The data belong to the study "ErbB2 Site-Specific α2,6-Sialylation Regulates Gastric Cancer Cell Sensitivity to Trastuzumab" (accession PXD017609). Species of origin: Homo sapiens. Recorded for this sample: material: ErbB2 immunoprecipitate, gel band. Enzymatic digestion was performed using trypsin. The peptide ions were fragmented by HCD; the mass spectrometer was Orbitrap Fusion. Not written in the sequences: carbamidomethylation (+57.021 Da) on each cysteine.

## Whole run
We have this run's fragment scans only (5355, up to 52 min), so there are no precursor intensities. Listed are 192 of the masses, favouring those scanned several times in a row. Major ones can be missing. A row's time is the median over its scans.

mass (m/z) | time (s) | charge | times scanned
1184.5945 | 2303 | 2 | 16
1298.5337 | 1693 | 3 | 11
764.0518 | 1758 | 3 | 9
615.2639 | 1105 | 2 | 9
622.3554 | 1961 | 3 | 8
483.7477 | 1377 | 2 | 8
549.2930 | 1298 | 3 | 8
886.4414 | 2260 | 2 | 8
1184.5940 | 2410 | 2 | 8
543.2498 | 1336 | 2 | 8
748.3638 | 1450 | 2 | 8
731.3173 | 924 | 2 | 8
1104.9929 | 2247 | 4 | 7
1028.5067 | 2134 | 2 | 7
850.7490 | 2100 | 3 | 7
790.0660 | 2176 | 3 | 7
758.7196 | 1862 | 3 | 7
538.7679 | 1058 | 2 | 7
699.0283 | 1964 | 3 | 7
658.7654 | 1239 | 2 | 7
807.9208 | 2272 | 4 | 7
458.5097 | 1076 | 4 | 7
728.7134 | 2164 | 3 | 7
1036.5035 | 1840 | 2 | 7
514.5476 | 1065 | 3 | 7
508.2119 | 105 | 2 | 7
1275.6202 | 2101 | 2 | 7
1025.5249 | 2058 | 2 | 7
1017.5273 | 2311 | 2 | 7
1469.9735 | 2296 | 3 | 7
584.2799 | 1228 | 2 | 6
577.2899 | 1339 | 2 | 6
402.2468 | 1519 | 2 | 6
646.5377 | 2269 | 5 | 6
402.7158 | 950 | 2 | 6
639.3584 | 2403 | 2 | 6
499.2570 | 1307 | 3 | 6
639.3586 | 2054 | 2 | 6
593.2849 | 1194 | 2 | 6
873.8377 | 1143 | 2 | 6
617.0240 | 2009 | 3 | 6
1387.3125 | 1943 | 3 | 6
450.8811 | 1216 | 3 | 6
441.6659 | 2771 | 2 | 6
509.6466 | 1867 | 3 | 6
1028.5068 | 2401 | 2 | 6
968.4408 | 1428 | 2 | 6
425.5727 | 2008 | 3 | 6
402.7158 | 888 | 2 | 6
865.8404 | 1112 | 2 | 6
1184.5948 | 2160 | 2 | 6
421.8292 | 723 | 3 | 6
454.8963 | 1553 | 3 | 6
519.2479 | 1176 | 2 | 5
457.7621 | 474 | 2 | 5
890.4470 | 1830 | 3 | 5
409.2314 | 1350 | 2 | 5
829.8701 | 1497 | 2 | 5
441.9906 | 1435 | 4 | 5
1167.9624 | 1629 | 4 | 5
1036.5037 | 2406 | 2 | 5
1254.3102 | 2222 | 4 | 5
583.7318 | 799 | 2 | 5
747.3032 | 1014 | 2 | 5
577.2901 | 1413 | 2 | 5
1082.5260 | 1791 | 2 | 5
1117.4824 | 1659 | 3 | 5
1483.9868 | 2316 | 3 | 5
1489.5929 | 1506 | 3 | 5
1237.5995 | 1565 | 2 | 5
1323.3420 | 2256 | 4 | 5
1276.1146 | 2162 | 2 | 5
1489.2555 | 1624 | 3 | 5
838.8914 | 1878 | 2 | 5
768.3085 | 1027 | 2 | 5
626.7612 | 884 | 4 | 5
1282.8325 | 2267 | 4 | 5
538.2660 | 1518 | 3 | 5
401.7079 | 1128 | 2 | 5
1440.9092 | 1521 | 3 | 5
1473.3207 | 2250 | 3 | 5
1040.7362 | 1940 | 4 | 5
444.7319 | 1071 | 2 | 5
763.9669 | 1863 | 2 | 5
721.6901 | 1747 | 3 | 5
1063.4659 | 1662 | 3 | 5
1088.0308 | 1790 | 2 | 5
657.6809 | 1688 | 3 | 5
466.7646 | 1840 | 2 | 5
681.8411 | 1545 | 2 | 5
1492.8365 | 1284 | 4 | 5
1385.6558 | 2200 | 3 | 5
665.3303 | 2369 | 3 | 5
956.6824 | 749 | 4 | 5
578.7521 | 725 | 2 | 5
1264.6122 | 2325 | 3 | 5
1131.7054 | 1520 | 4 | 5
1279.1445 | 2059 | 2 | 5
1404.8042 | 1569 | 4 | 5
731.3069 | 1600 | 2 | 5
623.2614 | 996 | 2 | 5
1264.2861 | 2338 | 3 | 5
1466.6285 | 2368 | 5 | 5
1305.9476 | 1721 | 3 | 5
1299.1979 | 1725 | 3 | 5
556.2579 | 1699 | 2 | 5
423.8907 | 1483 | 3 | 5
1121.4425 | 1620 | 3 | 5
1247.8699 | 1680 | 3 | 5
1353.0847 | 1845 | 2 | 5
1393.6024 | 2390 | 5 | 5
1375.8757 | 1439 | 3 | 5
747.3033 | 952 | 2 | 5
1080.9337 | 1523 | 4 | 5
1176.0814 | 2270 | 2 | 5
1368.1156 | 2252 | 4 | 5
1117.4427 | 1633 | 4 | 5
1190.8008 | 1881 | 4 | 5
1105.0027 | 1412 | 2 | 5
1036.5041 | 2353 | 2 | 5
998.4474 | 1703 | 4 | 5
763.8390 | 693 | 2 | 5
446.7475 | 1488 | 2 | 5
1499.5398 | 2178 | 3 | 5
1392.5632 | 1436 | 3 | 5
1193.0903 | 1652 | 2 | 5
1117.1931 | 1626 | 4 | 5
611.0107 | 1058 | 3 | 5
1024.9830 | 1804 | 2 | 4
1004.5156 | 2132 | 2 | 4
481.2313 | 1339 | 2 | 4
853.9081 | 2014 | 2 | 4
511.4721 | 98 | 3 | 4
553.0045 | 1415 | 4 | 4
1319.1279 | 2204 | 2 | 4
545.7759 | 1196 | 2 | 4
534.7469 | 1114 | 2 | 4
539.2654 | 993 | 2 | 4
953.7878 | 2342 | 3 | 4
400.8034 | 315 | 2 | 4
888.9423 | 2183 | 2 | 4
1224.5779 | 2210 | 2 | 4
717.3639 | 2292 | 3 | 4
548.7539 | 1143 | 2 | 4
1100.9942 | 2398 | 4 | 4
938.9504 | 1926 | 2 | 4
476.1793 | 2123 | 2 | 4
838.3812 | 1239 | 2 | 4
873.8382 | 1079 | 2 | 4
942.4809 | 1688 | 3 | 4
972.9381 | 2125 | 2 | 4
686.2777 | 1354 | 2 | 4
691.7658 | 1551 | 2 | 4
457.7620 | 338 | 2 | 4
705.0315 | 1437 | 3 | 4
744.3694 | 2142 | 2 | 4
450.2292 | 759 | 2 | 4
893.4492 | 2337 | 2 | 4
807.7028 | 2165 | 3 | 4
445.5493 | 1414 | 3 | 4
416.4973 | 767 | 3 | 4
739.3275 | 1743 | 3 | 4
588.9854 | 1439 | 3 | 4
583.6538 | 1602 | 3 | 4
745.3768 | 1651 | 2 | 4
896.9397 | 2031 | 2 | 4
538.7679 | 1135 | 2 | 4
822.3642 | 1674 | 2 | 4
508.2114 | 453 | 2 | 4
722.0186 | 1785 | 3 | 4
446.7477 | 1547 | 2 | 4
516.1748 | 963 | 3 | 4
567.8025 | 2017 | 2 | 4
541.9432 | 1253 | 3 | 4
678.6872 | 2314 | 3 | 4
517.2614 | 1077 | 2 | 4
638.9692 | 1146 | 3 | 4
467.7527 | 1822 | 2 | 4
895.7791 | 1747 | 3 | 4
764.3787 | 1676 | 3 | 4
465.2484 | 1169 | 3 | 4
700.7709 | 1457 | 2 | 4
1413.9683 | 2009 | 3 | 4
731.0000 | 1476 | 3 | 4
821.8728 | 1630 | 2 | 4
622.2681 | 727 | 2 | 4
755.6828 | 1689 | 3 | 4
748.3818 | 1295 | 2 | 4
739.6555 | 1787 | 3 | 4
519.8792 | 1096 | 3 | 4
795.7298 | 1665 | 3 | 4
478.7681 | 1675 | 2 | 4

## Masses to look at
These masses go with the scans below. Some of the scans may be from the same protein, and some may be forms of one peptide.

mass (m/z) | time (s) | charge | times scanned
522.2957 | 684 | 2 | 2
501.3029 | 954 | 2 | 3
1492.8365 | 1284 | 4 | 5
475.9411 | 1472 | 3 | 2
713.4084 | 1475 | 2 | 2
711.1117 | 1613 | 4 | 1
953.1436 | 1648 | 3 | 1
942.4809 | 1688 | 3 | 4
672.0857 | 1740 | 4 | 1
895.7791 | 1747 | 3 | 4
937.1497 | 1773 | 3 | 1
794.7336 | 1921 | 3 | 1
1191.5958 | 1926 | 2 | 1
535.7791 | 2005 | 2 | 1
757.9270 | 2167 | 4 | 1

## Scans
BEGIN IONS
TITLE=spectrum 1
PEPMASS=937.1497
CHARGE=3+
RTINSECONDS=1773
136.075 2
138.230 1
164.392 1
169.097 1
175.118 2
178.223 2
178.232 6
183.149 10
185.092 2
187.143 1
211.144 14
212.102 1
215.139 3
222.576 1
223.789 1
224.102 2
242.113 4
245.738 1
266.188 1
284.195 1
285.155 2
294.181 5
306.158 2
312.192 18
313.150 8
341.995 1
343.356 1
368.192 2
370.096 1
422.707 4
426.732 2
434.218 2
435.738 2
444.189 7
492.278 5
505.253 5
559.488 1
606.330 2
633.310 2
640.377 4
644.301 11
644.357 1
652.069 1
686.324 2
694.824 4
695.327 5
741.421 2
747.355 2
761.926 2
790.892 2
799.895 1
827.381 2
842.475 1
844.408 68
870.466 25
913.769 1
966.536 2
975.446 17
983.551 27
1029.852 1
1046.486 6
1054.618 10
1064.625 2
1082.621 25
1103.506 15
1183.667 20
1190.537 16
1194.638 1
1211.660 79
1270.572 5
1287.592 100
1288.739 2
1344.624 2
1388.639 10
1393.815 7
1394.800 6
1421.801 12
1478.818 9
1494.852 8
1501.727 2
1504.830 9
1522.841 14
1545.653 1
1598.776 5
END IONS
Best match: RLLQETELVEPLTPSGAMPNQAQMR (0.99)
Identified fragments: y_1 at 175.12, internal PL-CO at 183.15, internal PS at 185.09, internal LT-CO at 187.14, internal PL at 211.14, internal PN at 212.10, internal LT at 215.14, internal PSG-H2O at 224.10, internal PSG at 242.11, internal PLT-H2O at 294.18, y_2 at 306.16, internal PLT at 312.19, internal PSGA at 313.15, y_7^2 at 422.71, b_7-H2O^2 at 426.73, y_3 at 434.22, b_7^2 at 435.74, internal PSGAM at 444.19, b_8^2 at 492.28, y_4 at 505.25, b_10^2 at 606.33, y_5 at 633.31, b_5 at 640.38, y_12^2 at 644.30, y_13^2 at 694.82, y_13^2 M+1 at 695.33, b_6 at 741.42, y_6 at 747.36, b_13^2 at 761.93, y_15-H2O^2 at 790.89, y_15^2 at 799.90, y_7-NH3 at 827.38, a_7 at 842.48, y_7 at 844.41, b_7 at 870.47, b_8-NH3 at 966.54, y_8 at 975.45, b_8 at 983.55, y_9 at 1046.49, a_9 at 1054.62, b_9 at 1082.62, y_10 at 1103.51, a_10 at 1183.67, y_11 at 1190.54, b_10-NH3 at 1194.64, b_10 at 1211.66, y_12-NH3 at 1270.57, y_12 at 1287.59, y_13 at 1388.64, b_12 at 1421.80, a_13 at 1494.85, y_14 at 1501.73, b_13-H2O at 1504.83, b_13 at 1522.84, y_15 at 1598.78

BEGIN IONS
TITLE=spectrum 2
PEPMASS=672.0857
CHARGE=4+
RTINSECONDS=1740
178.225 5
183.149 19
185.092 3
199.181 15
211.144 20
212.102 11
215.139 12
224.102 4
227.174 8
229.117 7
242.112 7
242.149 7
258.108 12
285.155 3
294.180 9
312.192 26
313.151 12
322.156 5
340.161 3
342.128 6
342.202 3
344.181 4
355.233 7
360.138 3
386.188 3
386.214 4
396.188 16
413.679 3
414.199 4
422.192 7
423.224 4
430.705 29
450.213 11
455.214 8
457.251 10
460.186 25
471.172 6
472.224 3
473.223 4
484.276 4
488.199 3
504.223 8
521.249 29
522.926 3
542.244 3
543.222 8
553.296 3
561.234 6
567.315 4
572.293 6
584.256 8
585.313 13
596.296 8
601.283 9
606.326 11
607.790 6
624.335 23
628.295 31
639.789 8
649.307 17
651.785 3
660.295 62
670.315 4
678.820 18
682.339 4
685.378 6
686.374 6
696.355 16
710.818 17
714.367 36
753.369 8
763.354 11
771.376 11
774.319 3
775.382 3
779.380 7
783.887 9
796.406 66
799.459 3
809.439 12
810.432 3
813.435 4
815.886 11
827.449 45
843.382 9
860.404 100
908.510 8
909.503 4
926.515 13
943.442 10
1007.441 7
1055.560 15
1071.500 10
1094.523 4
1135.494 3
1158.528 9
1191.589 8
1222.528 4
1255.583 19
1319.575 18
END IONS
Best match: LLQETELVEPLTPSGAM(ox)PNQAQM(ox)R (0.99)
Identified fragments: internal PL-CO at 183.15, internal PS at 185.09, a_2 at 199.18, internal PL at 211.14, internal PN at 212.10, internal LT at 215.14, internal PSG-H2O at 224.10, b_2 at 227.17, internal VE at 229.12, internal PSG at 242.11, internal LQ at 242.15, internal QE at 258.11, internal PLT-H2O at 294.18, internal PLT at 312.19, internal PSGA at 313.15, y_2 at 322.16, internal PNQ at 340.16, internal ETE-H2O at 342.13, internal ELV at 342.20, internal TEL at 344.18, b_3 at 355.23, internal ETE at 360.14, y_3-CH4SO at 386.21, y_7-NH3^2 at 422.19, y_7^2 at 430.71, y_3 at 450.21, y_4-CH4SO at 457.25, internal PSGAM(ox) at 460.19, y_8-CH4SO^2 at 472.22, internal ETEL at 473.22, b_4 at 484.28, internal QETE at 488.20, y_8^2 at 504.22, y_4 at 521.25, internal PLTPSG at 553.30, b_5-H2O at 567.32, y_5-CH4SO at 585.31, y_12-CH4SO^2 at 628.30, y_5 at 649.31, y_12-NH3^2 at 651.79, y_12^2 at 660.30, y_13-CH4SO^2 at 678.82, a_6 at 686.37, b_6-H2O at 696.36, y_13^2 at 710.82, b_6 at 714.37, y_6 at 763.35, y_15-CH4SO^2 at 783.89, y_7-CH4SO at 796.41, a_7 at 799.46, b_7-H2O at 809.44, y_15^2 at 815.89, b_7 at 827.45, y_7-NH3 at 843.38, y_7 at 860.40, b_8-H2O at 908.51, b_8 at 926.52, y_8-CH4SO at 943.44, y_8 at 1007.44, b_9 at 1055.56, y_10-CH4SO at 1071.50, y_10 at 1135.49, y_11-CH4SO at 1158.53, y_11 at 1222.53, y_12-CH4SO at 1255.58, y_12 at 1319.58

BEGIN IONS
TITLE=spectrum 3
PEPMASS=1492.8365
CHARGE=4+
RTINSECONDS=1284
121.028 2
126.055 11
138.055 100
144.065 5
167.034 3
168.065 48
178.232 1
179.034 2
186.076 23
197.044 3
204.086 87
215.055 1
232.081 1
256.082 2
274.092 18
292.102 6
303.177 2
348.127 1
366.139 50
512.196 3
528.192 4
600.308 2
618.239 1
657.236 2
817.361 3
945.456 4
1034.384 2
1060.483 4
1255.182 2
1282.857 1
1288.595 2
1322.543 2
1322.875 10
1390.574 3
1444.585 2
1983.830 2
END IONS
Best match: not identified

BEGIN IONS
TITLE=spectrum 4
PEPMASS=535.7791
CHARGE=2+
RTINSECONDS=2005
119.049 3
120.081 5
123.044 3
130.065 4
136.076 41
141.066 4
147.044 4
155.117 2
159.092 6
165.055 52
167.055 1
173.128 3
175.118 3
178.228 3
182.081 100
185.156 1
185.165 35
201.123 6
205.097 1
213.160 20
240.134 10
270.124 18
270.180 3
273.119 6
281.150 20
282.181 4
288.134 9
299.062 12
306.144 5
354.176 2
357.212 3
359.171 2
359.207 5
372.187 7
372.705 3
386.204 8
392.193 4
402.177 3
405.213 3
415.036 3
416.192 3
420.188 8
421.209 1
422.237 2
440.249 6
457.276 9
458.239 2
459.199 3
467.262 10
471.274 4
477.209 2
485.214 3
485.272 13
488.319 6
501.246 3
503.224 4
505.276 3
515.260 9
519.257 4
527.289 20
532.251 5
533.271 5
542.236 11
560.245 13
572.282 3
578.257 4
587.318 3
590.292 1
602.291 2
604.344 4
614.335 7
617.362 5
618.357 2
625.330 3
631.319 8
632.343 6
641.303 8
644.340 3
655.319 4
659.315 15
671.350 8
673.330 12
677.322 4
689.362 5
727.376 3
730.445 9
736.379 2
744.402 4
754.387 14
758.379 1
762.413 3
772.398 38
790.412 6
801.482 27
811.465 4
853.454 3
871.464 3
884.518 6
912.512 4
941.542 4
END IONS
Best match: VLGSGAFGTVY (0.99)
Identified fragments: F immonium at 120.08, Y immonium at 136.08, y_1 at 182.08, a_2 at 185.17, b_2 at 213.16, b_3 at 270.18, internal GSGA at 273.12, y_2 at 281.15, internal FGT-H2O at 288.13, internal FGT at 306.14, b_4 at 357.21, internal FGTV at 405.21, y_4-H2O at 421.21, a_6 at 457.28, b_6-H2O at 467.26, b_6 at 485.27, a_7 at 604.34, b_7-H2O at 614.34, b_7 at 632.34, b_8-H2O at 671.35, b_8 at 689.36, a_9 at 762.41, b_9-H2O at 772.40, b_9 at 790.41, b_10-H2O at 871.46

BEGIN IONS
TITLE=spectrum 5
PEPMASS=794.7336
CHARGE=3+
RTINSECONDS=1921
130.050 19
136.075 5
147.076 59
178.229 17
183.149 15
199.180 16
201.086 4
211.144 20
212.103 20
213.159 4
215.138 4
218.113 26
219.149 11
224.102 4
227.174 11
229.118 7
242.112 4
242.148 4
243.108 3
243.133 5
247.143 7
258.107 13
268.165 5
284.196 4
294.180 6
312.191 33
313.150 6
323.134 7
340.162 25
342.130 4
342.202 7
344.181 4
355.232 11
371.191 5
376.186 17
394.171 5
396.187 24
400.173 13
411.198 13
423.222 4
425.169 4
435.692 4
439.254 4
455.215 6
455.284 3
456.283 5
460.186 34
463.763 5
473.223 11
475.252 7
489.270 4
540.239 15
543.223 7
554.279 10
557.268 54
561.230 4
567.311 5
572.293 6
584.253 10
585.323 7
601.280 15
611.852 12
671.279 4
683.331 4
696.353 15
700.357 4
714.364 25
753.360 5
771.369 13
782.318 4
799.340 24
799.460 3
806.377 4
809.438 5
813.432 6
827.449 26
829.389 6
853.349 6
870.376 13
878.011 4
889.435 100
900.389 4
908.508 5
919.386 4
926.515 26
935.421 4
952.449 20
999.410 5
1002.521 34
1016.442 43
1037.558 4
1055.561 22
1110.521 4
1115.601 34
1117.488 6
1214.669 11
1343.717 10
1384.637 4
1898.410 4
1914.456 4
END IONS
Against scan 2, this peptide measures about 303.13 Da lighter. The peaks in common include scan 2's b_2, b_3, b_6, b_7, b_8 and b_9. Shifted by that mass: that scan's y_3 to 147.08 (y_1 here), y_4 to 218.11 (y_2 here), y_7 to 557.27 (y_5 here), y_11 to 919.39 (y_9 here), y_12 to 1016.44 (y_10 here).
Best match: LLQETELVEPLTPSGAM(ox)PNQAQ (0.95)
Identified fragments: y_1-NH3 at 130.05, y_1 at 147.08, a_2 at 199.18, y_2-NH3 at 201.09, y_2 at 218.11, internal PSG-H2O at 224.10, b_2 at 227.17, internal PSG at 242.11, internal PLT-H2O at 294.18, internal PLT at 312.19, internal PSGA at 313.15, internal PNQ at 340.16, internal ELV at 342.20, internal TEL at 344.18, b_3 at 355.23, internal LQE at 371.19, internal PNQA at 411.20, internal LVEP at 439.25, internal PSGAM(ox) at 460.19, internal ETEL at 473.22, y_5-NH3 at 540.24, y_5 at 557.27, b_5-H2O at 567.31, b_5 at 585.32, b_6-H2O at 696.35, b_6 at 714.36, b_7-H2O at 809.44, b_7 at 827.45, b_8-H2O at 908.51, y_9 at 919.39, b_8 at 926.52, y_10-CH4SO at 952.45, y_10-NH3 at 999.41, y_10 at 1016.44, b_9-H2O at 1037.56, b_9 at 1055.56, y_11 at 1117.49

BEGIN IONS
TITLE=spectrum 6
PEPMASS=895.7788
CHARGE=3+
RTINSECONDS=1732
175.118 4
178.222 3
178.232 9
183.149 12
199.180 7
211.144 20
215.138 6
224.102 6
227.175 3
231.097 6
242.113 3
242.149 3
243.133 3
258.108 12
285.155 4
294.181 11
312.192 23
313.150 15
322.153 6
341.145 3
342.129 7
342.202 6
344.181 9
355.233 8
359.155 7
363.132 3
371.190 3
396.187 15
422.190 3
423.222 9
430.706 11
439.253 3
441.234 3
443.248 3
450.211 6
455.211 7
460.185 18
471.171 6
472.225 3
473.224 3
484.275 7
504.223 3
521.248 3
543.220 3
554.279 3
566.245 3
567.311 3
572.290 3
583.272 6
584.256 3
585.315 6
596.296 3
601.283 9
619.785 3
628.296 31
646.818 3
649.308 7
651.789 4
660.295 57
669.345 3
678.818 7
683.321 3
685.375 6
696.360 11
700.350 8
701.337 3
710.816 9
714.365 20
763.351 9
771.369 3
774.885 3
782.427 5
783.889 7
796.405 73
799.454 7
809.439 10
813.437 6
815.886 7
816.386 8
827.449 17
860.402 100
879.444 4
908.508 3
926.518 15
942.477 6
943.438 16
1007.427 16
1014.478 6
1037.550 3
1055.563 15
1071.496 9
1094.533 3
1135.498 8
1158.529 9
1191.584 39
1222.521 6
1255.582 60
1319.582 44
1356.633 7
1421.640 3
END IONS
The same neutral mass as scan 2, at another charge and at about the same time. Shared peaks include that scan's y_7^2, y_8^2, y_10, y_11, y_12, y_12^2, y_13^2 and y_15^2.
Best match: LLQETELVEPLTPSGAM(ox)PNQAQM(ox)R (0.99)
Identified fragments: y_1 at 175.12, internal PL-CO at 183.15, a_2 at 199.18, internal PL at 211.14, internal LT at 215.14, internal PSG-H2O at 224.10, b_2 at 227.18, internal ET at 231.10, internal PSG at 242.11, internal LQ at 242.15, internal EL at 243.13, internal QE at 258.11, internal PLT-H2O at 294.18, internal PLT at 312.19, internal PSGA at 313.15, y_2 at 322.15, internal QET-H2O at 341.15, internal ELV at 342.20, internal TEL at 344.18, b_3 at 355.23, internal QET at 359.16, internal SGAM(ox) at 363.13, internal LQE at 371.19, y_7-NH3^2 at 422.19, y_7^2 at 430.71, internal LVEP at 439.25, internal EPLT at 441.23, internal TELV at 443.25, y_3 at 450.21, internal PSGAM(ox) at 460.19, y_8-CH4SO^2 at 472.23, internal ETEL at 473.22, b_4 at 484.28, y_8^2 at 504.22, y_4 at 521.25, b_5-H2O at 567.31, y_12-CH4SO^2 at 628.30, y_5 at 649.31, y_12^2 at 660.30, y_13-CH4SO^2 at 678.82, b_6-H2O at 696.36, y_13^2 at 710.82, b_6 at 714.37, y_6 at 763.35, y_15-CH4SO^2 at 783.89, y_7-CH4SO at 796.41, a_7 at 799.45, b_7-H2O at 809.44, y_15^2 at 815.89, y_15^2 M+1 at 816.39, b_7 at 827.45, y_7 at 860.40, b_8-H2O at 908.51, b_8 at 926.52, y_8-CH4SO at 943.44, y_9-CH4SO at 1014.48, b_9-H2O at 1037.55, b_9 at 1055.56, y_10-CH4SO at 1071.50, y_10 at 1135.50, y_11-CH4SO at 1158.53, y_11 at 1222.52, y_12-CH4SO at 1255.58, y_12 at 1319.58, y_13-CH4SO at 1356.63

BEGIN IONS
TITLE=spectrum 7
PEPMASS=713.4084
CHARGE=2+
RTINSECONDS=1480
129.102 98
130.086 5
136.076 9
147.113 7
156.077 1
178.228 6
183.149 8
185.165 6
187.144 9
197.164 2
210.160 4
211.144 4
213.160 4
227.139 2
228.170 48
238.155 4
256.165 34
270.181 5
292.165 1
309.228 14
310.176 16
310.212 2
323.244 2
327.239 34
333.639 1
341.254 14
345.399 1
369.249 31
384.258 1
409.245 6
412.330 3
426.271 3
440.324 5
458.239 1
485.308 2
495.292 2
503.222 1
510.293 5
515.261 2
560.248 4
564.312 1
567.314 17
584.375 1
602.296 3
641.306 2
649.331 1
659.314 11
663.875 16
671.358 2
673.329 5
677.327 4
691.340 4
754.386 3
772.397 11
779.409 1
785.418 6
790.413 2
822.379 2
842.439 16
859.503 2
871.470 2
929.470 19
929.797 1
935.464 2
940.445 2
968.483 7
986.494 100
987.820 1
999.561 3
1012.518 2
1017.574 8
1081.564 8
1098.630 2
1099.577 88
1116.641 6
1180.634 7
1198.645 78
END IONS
Best match: VKVLGSGAFGTVYK (0.99)
Identified fragments: y_1-H2O at 129.10, y_1-NH3 at 130.09, Y immonium at 136.08, y_1 at 147.11, internal VL-CO at 185.17, b_2-H2O at 210.16, b_2-NH3 at 211.14, internal VL at 213.16, b_2 at 228.17, internal VLG at 270.18, y_2-H2O at 292.17, b_3-H2O at 309.23, y_2 at 310.18, b_3-NH3 at 310.21, b_3 at 327.24, internal KVL at 341.25, y_3 at 409.25, a_4 at 412.33, b_4 at 440.32, y_4 at 510.29, y_5 at 567.31, b_6 at 584.38, y_13^2 at 663.88, y_7 at 785.42, y_8 at 842.44, b_9 at 859.50, y_9 at 929.47, y_10-H2O at 968.48, y_10 at 986.49, b_11-H2O at 999.56, b_11 at 1017.57, y_11-H2O at 1081.56, b_12-H2O at 1098.63, y_11 at 1099.58, b_12 at 1116.64, y_12-H2O at 1180.63, y_12 at 1198.65

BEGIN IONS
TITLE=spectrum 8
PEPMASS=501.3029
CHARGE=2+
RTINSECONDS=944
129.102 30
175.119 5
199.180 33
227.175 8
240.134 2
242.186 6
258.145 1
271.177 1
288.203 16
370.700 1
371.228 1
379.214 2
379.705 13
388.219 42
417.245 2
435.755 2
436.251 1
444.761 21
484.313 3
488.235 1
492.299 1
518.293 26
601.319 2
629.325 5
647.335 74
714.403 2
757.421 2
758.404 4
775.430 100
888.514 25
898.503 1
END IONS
Best match: ILKETELR (0.99)
Identified fragments: y_1 at 175.12, a_2 at 199.18, b_2 at 227.18, internal KE-H2O at 240.13, internal LK at 242.19, internal KE at 258.15, y_2-NH3 at 271.18, y_2 at 288.20, internal LKE at 371.23, y_6-H2O^2 at 379.21, y_6-NH3^2 at 379.71, y_6^2 at 388.22, y_3 at 417.25, y_7-H2O^2 at 435.76, y_7-NH3^2 at 436.25, y_7^2 at 444.76, b_4 at 484.31, internal KETE at 488.24, parent-H2O^2 at 492.30, y_4 at 518.29, y_5-H2O at 629.33, y_5 at 647.34, b_6 at 714.40, y_6-H2O at 757.42, y_6-NH3 at 758.40, y_6 at 775.43, y_7 at 888.51

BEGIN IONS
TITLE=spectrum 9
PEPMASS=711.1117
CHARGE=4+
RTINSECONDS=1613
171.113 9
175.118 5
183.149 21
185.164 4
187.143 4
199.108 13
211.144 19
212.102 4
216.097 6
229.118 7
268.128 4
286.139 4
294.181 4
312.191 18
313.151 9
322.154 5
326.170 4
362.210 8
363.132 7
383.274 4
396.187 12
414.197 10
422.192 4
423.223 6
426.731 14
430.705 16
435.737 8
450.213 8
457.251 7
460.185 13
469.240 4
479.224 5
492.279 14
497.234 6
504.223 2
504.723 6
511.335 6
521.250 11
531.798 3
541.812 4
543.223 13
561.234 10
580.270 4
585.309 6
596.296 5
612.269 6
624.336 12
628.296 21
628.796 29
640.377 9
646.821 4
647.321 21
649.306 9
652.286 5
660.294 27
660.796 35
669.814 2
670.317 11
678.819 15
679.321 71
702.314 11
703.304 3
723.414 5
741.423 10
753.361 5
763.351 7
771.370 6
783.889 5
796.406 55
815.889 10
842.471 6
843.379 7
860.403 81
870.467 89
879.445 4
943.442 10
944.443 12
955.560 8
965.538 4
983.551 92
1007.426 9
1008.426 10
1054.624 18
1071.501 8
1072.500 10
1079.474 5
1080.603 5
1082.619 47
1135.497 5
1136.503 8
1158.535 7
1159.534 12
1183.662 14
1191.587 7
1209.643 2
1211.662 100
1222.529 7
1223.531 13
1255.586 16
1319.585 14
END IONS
Compared with scan 1, this peptide measures about 31.99 Da heavier. Shared peaks include scan 1's b_6, b_7, b_7^2, b_8, b_8^2, b_9, b_10 and y_1. Shifted by that mass, divided by the ion's charge: that scan's y_10 to 1135.50, y_11 to 1222.53, y_12 to 1319.59, y_12^2 to 660.29, y_15^2 to 815.89.
Best match: RLLQETELVEPLTPSGAM(ox)PNQAQM(ox)R (0.99)
Identified fragments: internal TP-CO at 171.11, y_1 at 175.12, internal PL-CO at 183.15, internal TP at 199.11, internal PL at 211.14, internal PN at 212.10, internal SGA at 216.10, internal VE at 229.12, internal TPS-H2O at 268.13, internal TPS at 286.14, internal PLT-H2O at 294.18, internal PLT at 312.19, internal PSGA at 313.15, y_2 at 322.15, internal VEP at 326.17, b_6-H2O^2 at 362.21, internal SGAM(ox) at 363.13, b_3 at 383.27, y_7-NH3^2 at 422.19, b_7-H2O^2 at 426.73, y_7^2 at 430.71, b_7^2 at 435.74, y_3 at 450.21, y_4-CH4SO at 457.25, internal PSGAM(ox) at 460.19, b_8^2 at 492.28, y_8^2 at 504.22, b_4 at 511.34, y_4 at 521.25, b_9^2 at 541.81, y_5-CH4SO at 585.31, y_12-CH4SO^2 at 628.30, y_12-CH4SO^2 M+1 at 628.80, b_5 at 640.38, y_5 at 649.31, y_12^2 at 660.29, y_12^2 M+1 at 660.80, b_6-H2O at 723.41, b_6 at 741.42, y_6 at 763.35, y_15-CH4SO^2 at 783.89, y_7-CH4SO at 796.41, y_15^2 at 815.89, a_7 at 842.47, y_7-NH3 at 843.38, y_7 at 860.40, b_7 at 870.47, y_8-CH4SO at 943.44, y_8-CH4SO M+1 at 944.44, a_8 at 955.56, b_8-H2O at 965.54, b_8 at 983.55, a_9 at 1054.62, y_10-CH4SO at 1071.50, y_10-CH4SO M+1 at 1072.50, b_9 at 1082.62, y_10 at 1135.50, y_11-CH4SO at 1158.54, a_10 at 1183.66, b_10 at 1211.66, y_11 at 1222.53, y_12-CH4SO at 1255.59, y_12 at 1319.59

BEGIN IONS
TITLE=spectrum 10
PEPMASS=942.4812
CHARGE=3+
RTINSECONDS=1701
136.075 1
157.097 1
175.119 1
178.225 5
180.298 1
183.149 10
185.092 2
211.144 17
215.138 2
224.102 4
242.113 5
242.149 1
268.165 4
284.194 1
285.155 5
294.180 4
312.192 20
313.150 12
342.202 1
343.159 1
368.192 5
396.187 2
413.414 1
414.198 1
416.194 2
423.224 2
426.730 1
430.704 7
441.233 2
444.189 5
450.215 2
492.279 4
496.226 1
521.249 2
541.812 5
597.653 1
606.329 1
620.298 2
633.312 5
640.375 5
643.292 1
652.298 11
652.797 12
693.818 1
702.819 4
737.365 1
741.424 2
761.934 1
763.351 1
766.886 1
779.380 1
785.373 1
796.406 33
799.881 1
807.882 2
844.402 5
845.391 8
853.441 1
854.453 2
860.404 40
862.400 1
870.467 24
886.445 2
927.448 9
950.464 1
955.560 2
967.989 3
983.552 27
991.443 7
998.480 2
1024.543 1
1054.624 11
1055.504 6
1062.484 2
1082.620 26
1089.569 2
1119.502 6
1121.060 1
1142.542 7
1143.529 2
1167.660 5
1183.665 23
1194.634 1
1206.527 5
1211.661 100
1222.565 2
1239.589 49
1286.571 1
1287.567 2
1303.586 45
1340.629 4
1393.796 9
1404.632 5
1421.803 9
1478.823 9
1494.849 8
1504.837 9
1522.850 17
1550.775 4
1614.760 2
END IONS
Compared with scan 9, the neutral mass is about 16.00 Da lighter. Shared peaks include scan 9's b_9^2, b_10, y_1, y_3, y_4, y_6, y_7 and y_7^2. Shifted by that mass, divided by the ion's charge: that scan's y_8^2 to 496.23, y_10 to 1119.50, y_11 to 1206.53, y_12 to 1303.59, y_12^2 to 652.30.
Best match: RLLQETELVEPLTPSGAMPNQAQM(ox)R (0.99)
Identified fragments: internal PS-CO at 157.10, y_1 at 175.12, internal PL-CO at 183.15, internal PS at 185.09, internal PL at 211.14, internal LT at 215.14, internal PSG-H2O at 224.10, internal PSG at 242.11, internal LQ at 242.15, internal PLT-H2O at 294.18, internal PLT at 312.19, internal PSGA at 313.15, internal ELV at 342.20, internal TPSG at 343.16, b_7-H2O^2 at 426.73, y_7^2 at 430.70, internal EPLT at 441.23, internal PSGAM at 444.19, y_3 at 450.22, b_8^2 at 492.28, y_8^2 at 496.23, y_4 at 521.25, b_9^2 at 541.81, b_10^2 at 606.33, y_12-CH4SO^2 at 620.30, b_5 at 640.38, y_12-H2O^2 at 643.29, y_12^2 at 652.30, y_12^2 M+1 at 652.80, y_13-H2O^2 at 693.82, y_13^2 at 702.82, b_6 at 741.42, b_13^2 at 761.93, y_6 at 763.35, y_7-CH4SO at 796.41, y_15^2 at 807.88, b_7-NH3 at 853.44, y_7 at 860.40, b_7 at 870.47, y_8-CH4SO at 927.45, a_8 at 955.56, b_8 at 983.55, y_8 at 991.44, y_9-CH4SO at 998.48, a_9 at 1054.62, y_10-CH4SO at 1055.50, y_9 at 1062.48, b_9 at 1082.62, y_10 at 1119.50, y_11-CH4SO at 1142.54, a_10 at 1183.67, b_10-NH3 at 1194.63, y_11 at 1206.53, b_10 at 1211.66, y_12-CH4SO at 1239.59, y_12-NH3 at 1286.57, y_12-NH3 M+1 at 1287.57, y_12 at 1303.59, y_13-CH4SO at 1340.63, a_12 at 1393.80, y_13 at 1404.63, b_12 at 1421.80, a_13 at 1494.85, b_13-H2O at 1504.84, b_13 at 1522.85, y_15-CH4SO at 1550.78, y_15 at 1614.76

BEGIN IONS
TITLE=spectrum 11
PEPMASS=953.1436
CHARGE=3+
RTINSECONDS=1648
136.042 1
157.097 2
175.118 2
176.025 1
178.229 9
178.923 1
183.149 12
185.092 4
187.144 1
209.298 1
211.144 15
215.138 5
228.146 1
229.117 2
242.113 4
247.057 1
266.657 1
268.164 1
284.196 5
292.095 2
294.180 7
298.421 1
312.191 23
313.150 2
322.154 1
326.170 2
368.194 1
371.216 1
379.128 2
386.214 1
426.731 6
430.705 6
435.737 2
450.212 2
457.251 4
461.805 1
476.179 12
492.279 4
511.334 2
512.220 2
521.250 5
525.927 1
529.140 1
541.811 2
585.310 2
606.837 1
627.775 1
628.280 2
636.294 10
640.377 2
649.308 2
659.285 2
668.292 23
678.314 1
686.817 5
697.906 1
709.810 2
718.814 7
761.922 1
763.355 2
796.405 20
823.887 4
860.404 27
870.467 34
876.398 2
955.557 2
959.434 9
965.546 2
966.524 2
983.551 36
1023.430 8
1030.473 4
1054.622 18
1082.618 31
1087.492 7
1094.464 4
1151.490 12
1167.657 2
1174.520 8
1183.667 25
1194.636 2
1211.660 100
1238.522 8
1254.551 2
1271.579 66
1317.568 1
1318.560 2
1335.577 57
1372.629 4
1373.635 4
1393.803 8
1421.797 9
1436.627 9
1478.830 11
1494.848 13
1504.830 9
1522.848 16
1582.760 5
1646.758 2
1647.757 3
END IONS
Relative to scan 9, this peptide measures about 15.99 Da heavier. Shared peaks include scan 9's y_1, y_2, y_3, y_4, y_5, y_6, y_7 and y_7^2. Moved by the same mass, divided by the ion's charge: scan 9's y_8^2 to 512.22, y_10 to 1151.49, y_11 to 1238.52, y_12 to 1335.58, y_12^2 to 668.29.
Best match: RLLQETELVEPLTPSGAM(diox)PNQAQM(ox)R (0.90)
Identified fragments: internal PS-CO at 157.10, y_1 at 175.12, internal PL-CO at 183.15, internal PS at 185.09, internal LT-CO at 187.14, internal PL at 211.14, internal LT at 215.14, internal VE at 229.12, internal PSG at 242.11, internal GAM(diox) at 292.10, internal PLT-H2O at 294.18, internal PLT at 312.19, internal PSGA at 313.15, y_2 at 322.15, internal VEP at 326.17, b_6^2 at 371.22, internal SGAM(diox) at 379.13, y_3-CH4SO at 386.21, b_7-H2O^2 at 426.73, y_7^2 at 430.71, b_7^2 at 435.74, y_3 at 450.21, y_4-CH4SO at 457.25, internal PSGAM(diox) at 476.18, b_8^2 at 492.28, b_4 at 511.33, y_8^2 at 512.22, y_4 at 521.25, b_9^2 at 541.81, y_5-CH4SO at 585.31, y_12-CH4SO^2 at 636.29, b_5 at 640.38, y_5 at 649.31, y_12-H2O^2 at 659.29, y_12^2 at 668.29, y_13-CH4SO^2 at 686.82, y_13-H2O^2 at 709.81, y_13^2 at 718.81, b_13^2 at 761.92, y_6 at 763.36, y_7-CH4SO at 796.41, y_15^2 at 823.89, y_7 at 860.40, b_7 at 870.47, a_8 at 955.56, y_8-CH4SO at 959.43, b_8-H2O at 965.55, b_8-NH3 at 966.52, b_8 at 983.55, y_8 at 1023.43, y_9-CH4SO at 1030.47, a_9 at 1054.62, b_9 at 1082.62, y_10-CH4SO at 1087.49, y_9 at 1094.46, y_10 at 1151.49, y_11-CH4SO at 1174.52, a_10 at 1183.67, b_10-NH3 at 1194.64, b_10 at 1211.66, y_11 at 1238.52, y_12-CH4SO at 1271.58, y_12-H2O at 1317.57, y_12-NH3 at 1318.56, y_12 at 1335.58, y_13-CH4SO at 1372.63, y_13-CH4SO M+1 at 1373.64, a_12 at 1393.80, b_12 at 1421.80, y_13 at 1436.63, a_13 at 1494.85, b_13-H2O at 1504.83, b_13 at 1522.85, y_15-CH4SO at 1582.76, y_15 at 1646.76, y_15 M+1 at 1647.76

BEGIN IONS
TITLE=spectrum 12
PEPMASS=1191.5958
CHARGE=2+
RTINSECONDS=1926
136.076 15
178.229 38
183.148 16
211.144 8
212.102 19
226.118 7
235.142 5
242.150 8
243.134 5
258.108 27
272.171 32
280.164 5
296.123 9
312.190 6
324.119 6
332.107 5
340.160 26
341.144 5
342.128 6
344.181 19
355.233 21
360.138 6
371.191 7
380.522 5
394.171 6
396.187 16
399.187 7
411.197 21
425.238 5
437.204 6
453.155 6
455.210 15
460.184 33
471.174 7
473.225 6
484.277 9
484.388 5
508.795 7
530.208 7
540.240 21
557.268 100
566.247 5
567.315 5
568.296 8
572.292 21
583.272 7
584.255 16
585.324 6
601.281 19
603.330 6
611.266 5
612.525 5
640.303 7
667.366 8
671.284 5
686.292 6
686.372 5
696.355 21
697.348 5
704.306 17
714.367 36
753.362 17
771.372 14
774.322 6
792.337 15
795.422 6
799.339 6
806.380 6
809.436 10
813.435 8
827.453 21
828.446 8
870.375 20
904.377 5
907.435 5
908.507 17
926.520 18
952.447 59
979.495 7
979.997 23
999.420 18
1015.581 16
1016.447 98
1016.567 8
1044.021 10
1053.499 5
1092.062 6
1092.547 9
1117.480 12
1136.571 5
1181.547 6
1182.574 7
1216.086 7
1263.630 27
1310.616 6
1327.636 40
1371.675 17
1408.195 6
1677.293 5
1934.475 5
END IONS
Same neutral mass as scan 5, in a different charge state and at about the same time. The peaks in common include that scan's b_3, b_5, b_6, b_7, b_8, y_5 and y_10.
Best match: LLQETELVEPLTPSGAM(ox)PNQAQ (0.99)
Identified fragments: internal PLT at 312.19, internal PNQ at 340.16, internal ETE-H2O at 342.13, internal TEL at 344.18, b_3 at 355.23, internal ETE at 360.14, internal LQE at 371.19, internal PNQA at 411.20, internal PSGAM(ox) at 460.18, internal ETEL at 473.23, b_4 at 484.28, y_5-NH3 at 540.24, y_5 at 557.27, b_5-H2O at 567.32, b_5-NH3 at 568.30, b_5 at 585.32, y_6-CH4SO at 640.30, a_6 at 686.37, b_6-H2O at 696.36, y_6 at 704.31, b_6 at 714.37, b_7-H2O at 809.44, b_7 at 827.45, b_8-H2O at 908.51, b_8 at 926.52, y_10-CH4SO at 952.45, y_10-NH3 at 999.42, y_10 at 1016.45, y_11-CH4SO at 1053.50, y_13-CH4SO at 1263.63, y_13-NH3 at 1310.62, y_13 at 1327.64

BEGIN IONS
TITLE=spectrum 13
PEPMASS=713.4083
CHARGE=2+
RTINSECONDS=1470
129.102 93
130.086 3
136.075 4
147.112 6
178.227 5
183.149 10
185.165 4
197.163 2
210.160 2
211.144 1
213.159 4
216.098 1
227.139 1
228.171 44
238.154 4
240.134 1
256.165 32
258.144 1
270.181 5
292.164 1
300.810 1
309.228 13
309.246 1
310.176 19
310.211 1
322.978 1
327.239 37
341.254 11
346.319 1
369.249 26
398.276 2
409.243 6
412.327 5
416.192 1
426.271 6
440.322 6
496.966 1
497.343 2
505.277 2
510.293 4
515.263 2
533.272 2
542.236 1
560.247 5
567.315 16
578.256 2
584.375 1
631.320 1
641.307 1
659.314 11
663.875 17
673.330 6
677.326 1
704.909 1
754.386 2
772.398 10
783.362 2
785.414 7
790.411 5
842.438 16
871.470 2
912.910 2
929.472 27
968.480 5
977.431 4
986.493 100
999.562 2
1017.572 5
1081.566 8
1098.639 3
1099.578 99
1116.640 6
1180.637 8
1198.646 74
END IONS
The same precursor as scan 7 and at about the same time. Recurring here: that scan's y_5, y_7, y_8, y_9, y_10, y_11, y_12 and y_13^2.
Best match: VKVLGSGAFGTVYK (0.99)
Identified fragments: y_1-H2O at 129.10, y_1-NH3 at 130.09, Y immonium at 136.08, y_1 at 147.11, internal VL-CO at 185.17, b_2-H2O at 210.16, b_2-NH3 at 211.14, internal VL at 213.16, internal SGA at 216.10, b_2 at 228.17, internal LGS-H2O at 240.13, internal LGS at 258.14, internal VLG at 270.18, y_2-H2O at 292.16, b_3-H2O at 309.23, y_2 at 310.18, b_3-NH3 at 310.21, b_3 at 327.24, internal KVL at 341.25, internal KVLG at 398.28, y_3 at 409.24, a_4 at 412.33, b_4 at 440.32, b_5 at 497.34, y_4 at 510.29, y_5 at 567.32, b_6 at 584.38, y_13^2 at 663.88, y_7 at 785.41, y_8 at 842.44, y_9 at 929.47, y_10-H2O at 968.48, y_10 at 986.49, b_11-H2O at 999.56, b_11 at 1017.57, y_11-H2O at 1081.57, b_12-H2O at 1098.64, y_11 at 1099.58, b_12 at 1116.64, y_12-H2O at 1180.64, y_12 at 1198.65

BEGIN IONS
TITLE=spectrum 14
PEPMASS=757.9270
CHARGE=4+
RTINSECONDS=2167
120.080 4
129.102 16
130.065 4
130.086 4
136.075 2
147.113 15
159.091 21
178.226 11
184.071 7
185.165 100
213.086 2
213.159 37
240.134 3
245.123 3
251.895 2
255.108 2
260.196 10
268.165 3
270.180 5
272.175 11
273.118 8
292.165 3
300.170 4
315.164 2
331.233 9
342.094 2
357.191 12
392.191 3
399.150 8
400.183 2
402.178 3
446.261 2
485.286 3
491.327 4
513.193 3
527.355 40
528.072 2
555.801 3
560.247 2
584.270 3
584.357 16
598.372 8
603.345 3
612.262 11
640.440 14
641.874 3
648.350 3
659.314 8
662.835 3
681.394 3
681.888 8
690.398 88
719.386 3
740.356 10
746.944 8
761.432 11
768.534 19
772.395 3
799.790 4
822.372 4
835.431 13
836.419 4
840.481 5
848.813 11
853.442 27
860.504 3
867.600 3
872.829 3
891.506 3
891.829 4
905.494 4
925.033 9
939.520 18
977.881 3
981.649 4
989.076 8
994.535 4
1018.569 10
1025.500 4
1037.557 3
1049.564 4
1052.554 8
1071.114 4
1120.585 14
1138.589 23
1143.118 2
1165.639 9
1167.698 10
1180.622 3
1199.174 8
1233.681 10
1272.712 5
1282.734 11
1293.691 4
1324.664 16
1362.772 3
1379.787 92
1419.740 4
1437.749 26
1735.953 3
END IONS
Best match: VLGSGAFGTVYKGIWIPDGENVKIPVAIK (0.99)
Identified fragments: F immonium at 120.08, y_1-H2O at 129.10, y_1-NH3 at 130.09, Y immonium at 136.08, y_1 at 147.11, W immonium at 159.09, a_2 at 185.17, internal PD at 213.09, b_2 at 213.16, y_2 at 260.20, internal PVA at 268.17, b_3 at 270.18, internal IW-CO at 272.18, internal GSGA at 273.12, internal YK at 292.17, internal IW at 300.17, internal LGSG at 315.16, y_3 at 331.23, internal GIW at 357.19, internal PDGE at 399.15, internal GENV at 400.18, internal KGIW at 485.29, y_9^2 at 491.33, internal PDGEN at 513.19, y_5 at 527.36, y_11^2 at 584.36, internal PDGENV at 612.26, y_6 at 640.44, y_12^2 at 641.87, y_13-H2O^2 at 681.39, y_13-NH3^2 at 681.89, y_13^2 at 690.40, y_14^2 at 746.94, y_7 at 768.53, b_9-H2O at 772.40, y_22^3 at 799.79, y_23^3 at 848.81, y_8 at 867.60, y_25^3 at 891.51, y_17^2 at 925.03, y_27^3 at 939.52, y_9 at 981.65, y_18^2 at 989.08, y_11 at 1167.70, b_12 at 1180.62, y_22^2 at 1199.17, y_23^2 at 1272.71, y_12 at 1282.73, y_13-NH3 at 1362.77, y_13 at 1379.79

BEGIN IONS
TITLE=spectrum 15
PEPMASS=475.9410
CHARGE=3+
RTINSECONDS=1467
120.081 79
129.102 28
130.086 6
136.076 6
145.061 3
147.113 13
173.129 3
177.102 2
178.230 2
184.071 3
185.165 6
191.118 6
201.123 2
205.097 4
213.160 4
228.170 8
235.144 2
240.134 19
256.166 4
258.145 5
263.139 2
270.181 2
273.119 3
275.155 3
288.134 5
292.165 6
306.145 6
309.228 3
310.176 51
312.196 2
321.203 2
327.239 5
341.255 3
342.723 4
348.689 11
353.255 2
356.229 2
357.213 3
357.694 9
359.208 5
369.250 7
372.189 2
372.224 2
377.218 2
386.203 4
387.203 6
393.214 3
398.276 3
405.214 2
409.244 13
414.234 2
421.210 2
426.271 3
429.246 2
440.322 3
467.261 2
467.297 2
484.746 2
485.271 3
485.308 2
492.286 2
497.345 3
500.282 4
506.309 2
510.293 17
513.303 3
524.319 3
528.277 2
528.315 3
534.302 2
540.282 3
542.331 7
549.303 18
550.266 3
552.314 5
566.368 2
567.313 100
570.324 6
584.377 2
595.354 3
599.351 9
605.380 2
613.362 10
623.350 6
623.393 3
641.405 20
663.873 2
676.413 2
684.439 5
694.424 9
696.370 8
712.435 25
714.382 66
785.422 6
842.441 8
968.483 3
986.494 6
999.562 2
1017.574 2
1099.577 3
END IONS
The same neutral mass as scan 13, at another charge and at about the same time. The peaks in common include scan 13's y_3, y_4, y_5, y_7, y_8, y_10, y_11 and y_13^2.
Best match: VKVLGSGAFGTVYK (0.99)
Identified fragments: F immonium at 120.08, y_1-H2O at 129.10, y_1-NH3 at 130.09, Y immonium at 136.08, internal GS at 145.06, y_1 at 147.11, internal TV-CO at 173.13, internal FG-CO at 177.10, internal VL-CO at 185.17, internal TV at 201.12, internal FG at 205.10, internal VL at 213.16, b_2 at 228.17, internal VY-CO at 235.14, internal LGS-H2O at 240.13, internal LGS at 258.15, internal VY at 263.14, internal VLG at 270.18, internal GSGA at 273.12, y_5-H2O^2 at 275.16, internal FGT-H2O at 288.13, y_2-H2O at 292.17, internal FGT at 306.15, b_3-H2O at 309.23, y_2 at 310.18, b_7-H2O^2 at 312.20, b_7^2 at 321.20, b_3 at 327.24, internal KVL at 341.26, y_6-H2O^2 at 348.69, internal VLGS at 357.21, y_6^2 at 357.69, y_7^2 at 393.21, internal KVLG at 398.28, internal FGTV at 405.21, y_3 at 409.24, internal GTVY at 421.21, b_4 at 440.32, y_10-H2O^2 at 484.75, y_4-H2O at 492.29, b_5 at 497.35, b_11-H2O^2 at 500.28, y_4 at 510.29, y_5-H2O at 549.30, b_6-H2O at 566.37, y_5 at 567.31, b_6 at 584.38, b_7-H2O at 623.39, y_13^2 at 663.87, a_8 at 684.44, b_8-H2O at 694.42, y_6-H2O at 696.37, b_8 at 712.44, y_6 at 714.38, y_7 at 785.42, y_8 at 842.44, y_10-H2O at 968.48, y_10 at 986.49, b_11-H2O at 999.56, b_11 at 1017.57, y_11 at 1099.58

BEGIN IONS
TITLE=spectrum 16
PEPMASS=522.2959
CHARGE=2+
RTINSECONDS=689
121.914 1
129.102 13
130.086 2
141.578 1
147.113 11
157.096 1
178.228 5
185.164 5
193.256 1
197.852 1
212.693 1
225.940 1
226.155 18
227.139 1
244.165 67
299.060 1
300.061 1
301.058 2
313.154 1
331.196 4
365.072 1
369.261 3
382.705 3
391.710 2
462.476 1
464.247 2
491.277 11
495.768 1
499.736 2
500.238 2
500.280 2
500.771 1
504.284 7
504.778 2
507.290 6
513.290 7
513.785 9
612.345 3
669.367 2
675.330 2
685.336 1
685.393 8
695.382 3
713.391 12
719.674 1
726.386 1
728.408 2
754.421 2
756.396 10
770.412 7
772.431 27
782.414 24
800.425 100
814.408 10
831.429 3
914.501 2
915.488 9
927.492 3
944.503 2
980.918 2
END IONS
Best match: VLRENTSPK (0.99)
Identified fragments: y_1-H2O at 129.10, y_1-NH3 at 130.09, y_1 at 147.11, a_2 at 185.16, y_2-H2O at 226.16, y_2-NH3 at 227.14, y_2 at 244.17, y_3 at 331.20, b_3 at 369.26, b_7-H2O^2 at 391.71, y_8-NH3^2 at 464.25, parent-H2O^2 at 513.29, parent-NH3^2 at 513.79, b_5 at 612.35, y_6 at 675.33, a_6 at 685.39, b_6-H2O at 695.38, b_6 at 713.39, a_7 at 772.43, b_7-H2O at 782.41, b_7 at 800.43, y_7-NH3 at 814.41, y_7 at 831.43, y_8-NH3 at 927.49

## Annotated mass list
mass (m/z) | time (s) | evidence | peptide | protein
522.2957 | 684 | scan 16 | VLRENTSPK | ERBB2
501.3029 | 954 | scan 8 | ILKETELR | ERBB2
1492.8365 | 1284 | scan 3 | unassigned | -
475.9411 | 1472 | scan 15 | VKVLGSGAFGTVYK | ERBB2 (or a close relative)
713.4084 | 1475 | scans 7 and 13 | VKVLGSGAFGTVYK | ERBB2 (or a close relative)
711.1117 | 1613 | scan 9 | RLLQETELVEPLTPSGAM(ox)PNQAQM(ox)R | ERBB2
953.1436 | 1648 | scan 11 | RLLQETELVEPLTPSGAM(diox)PNQAQM(ox)R | ERBB2
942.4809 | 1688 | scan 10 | RLLQETELVEPLTPSGAMPNQAQM(ox)R | ERBB2
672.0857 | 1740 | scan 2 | LLQETELVEPLTPSGAM(ox)PNQAQM(ox)R | ERBB2
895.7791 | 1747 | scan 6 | LLQETELVEPLTPSGAM(ox)PNQAQM(ox)R | ERBB2
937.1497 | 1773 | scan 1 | RLLQETELVEPLTPSGAMPNQAQMR | ERBB2
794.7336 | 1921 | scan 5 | LLQETELVEPLTPSGAM(ox)PNQAQ | ERBB2
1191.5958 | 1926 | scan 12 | LLQETELVEPLTPSGAM(ox)PNQAQ | ERBB2
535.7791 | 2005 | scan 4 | VLGSGAFGTVY | ERBB2 (or a close relative)
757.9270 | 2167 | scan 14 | VLGSGAFGTVYKGIWIPDGENVKIPVAIK | ERBB2

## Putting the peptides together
- Scans 1, 2, 4, 5, 6, 7, 8, 9, 10, 11, 12, 13, 14, 15 and 16: 8 peptides of Receptor tyrosine-protein kinase erbB-2 (ERBB2, P04626). These scans cover residues 689-721 and 723-762 of its 1255 residues. 2 of the peptides could also come from a close relative.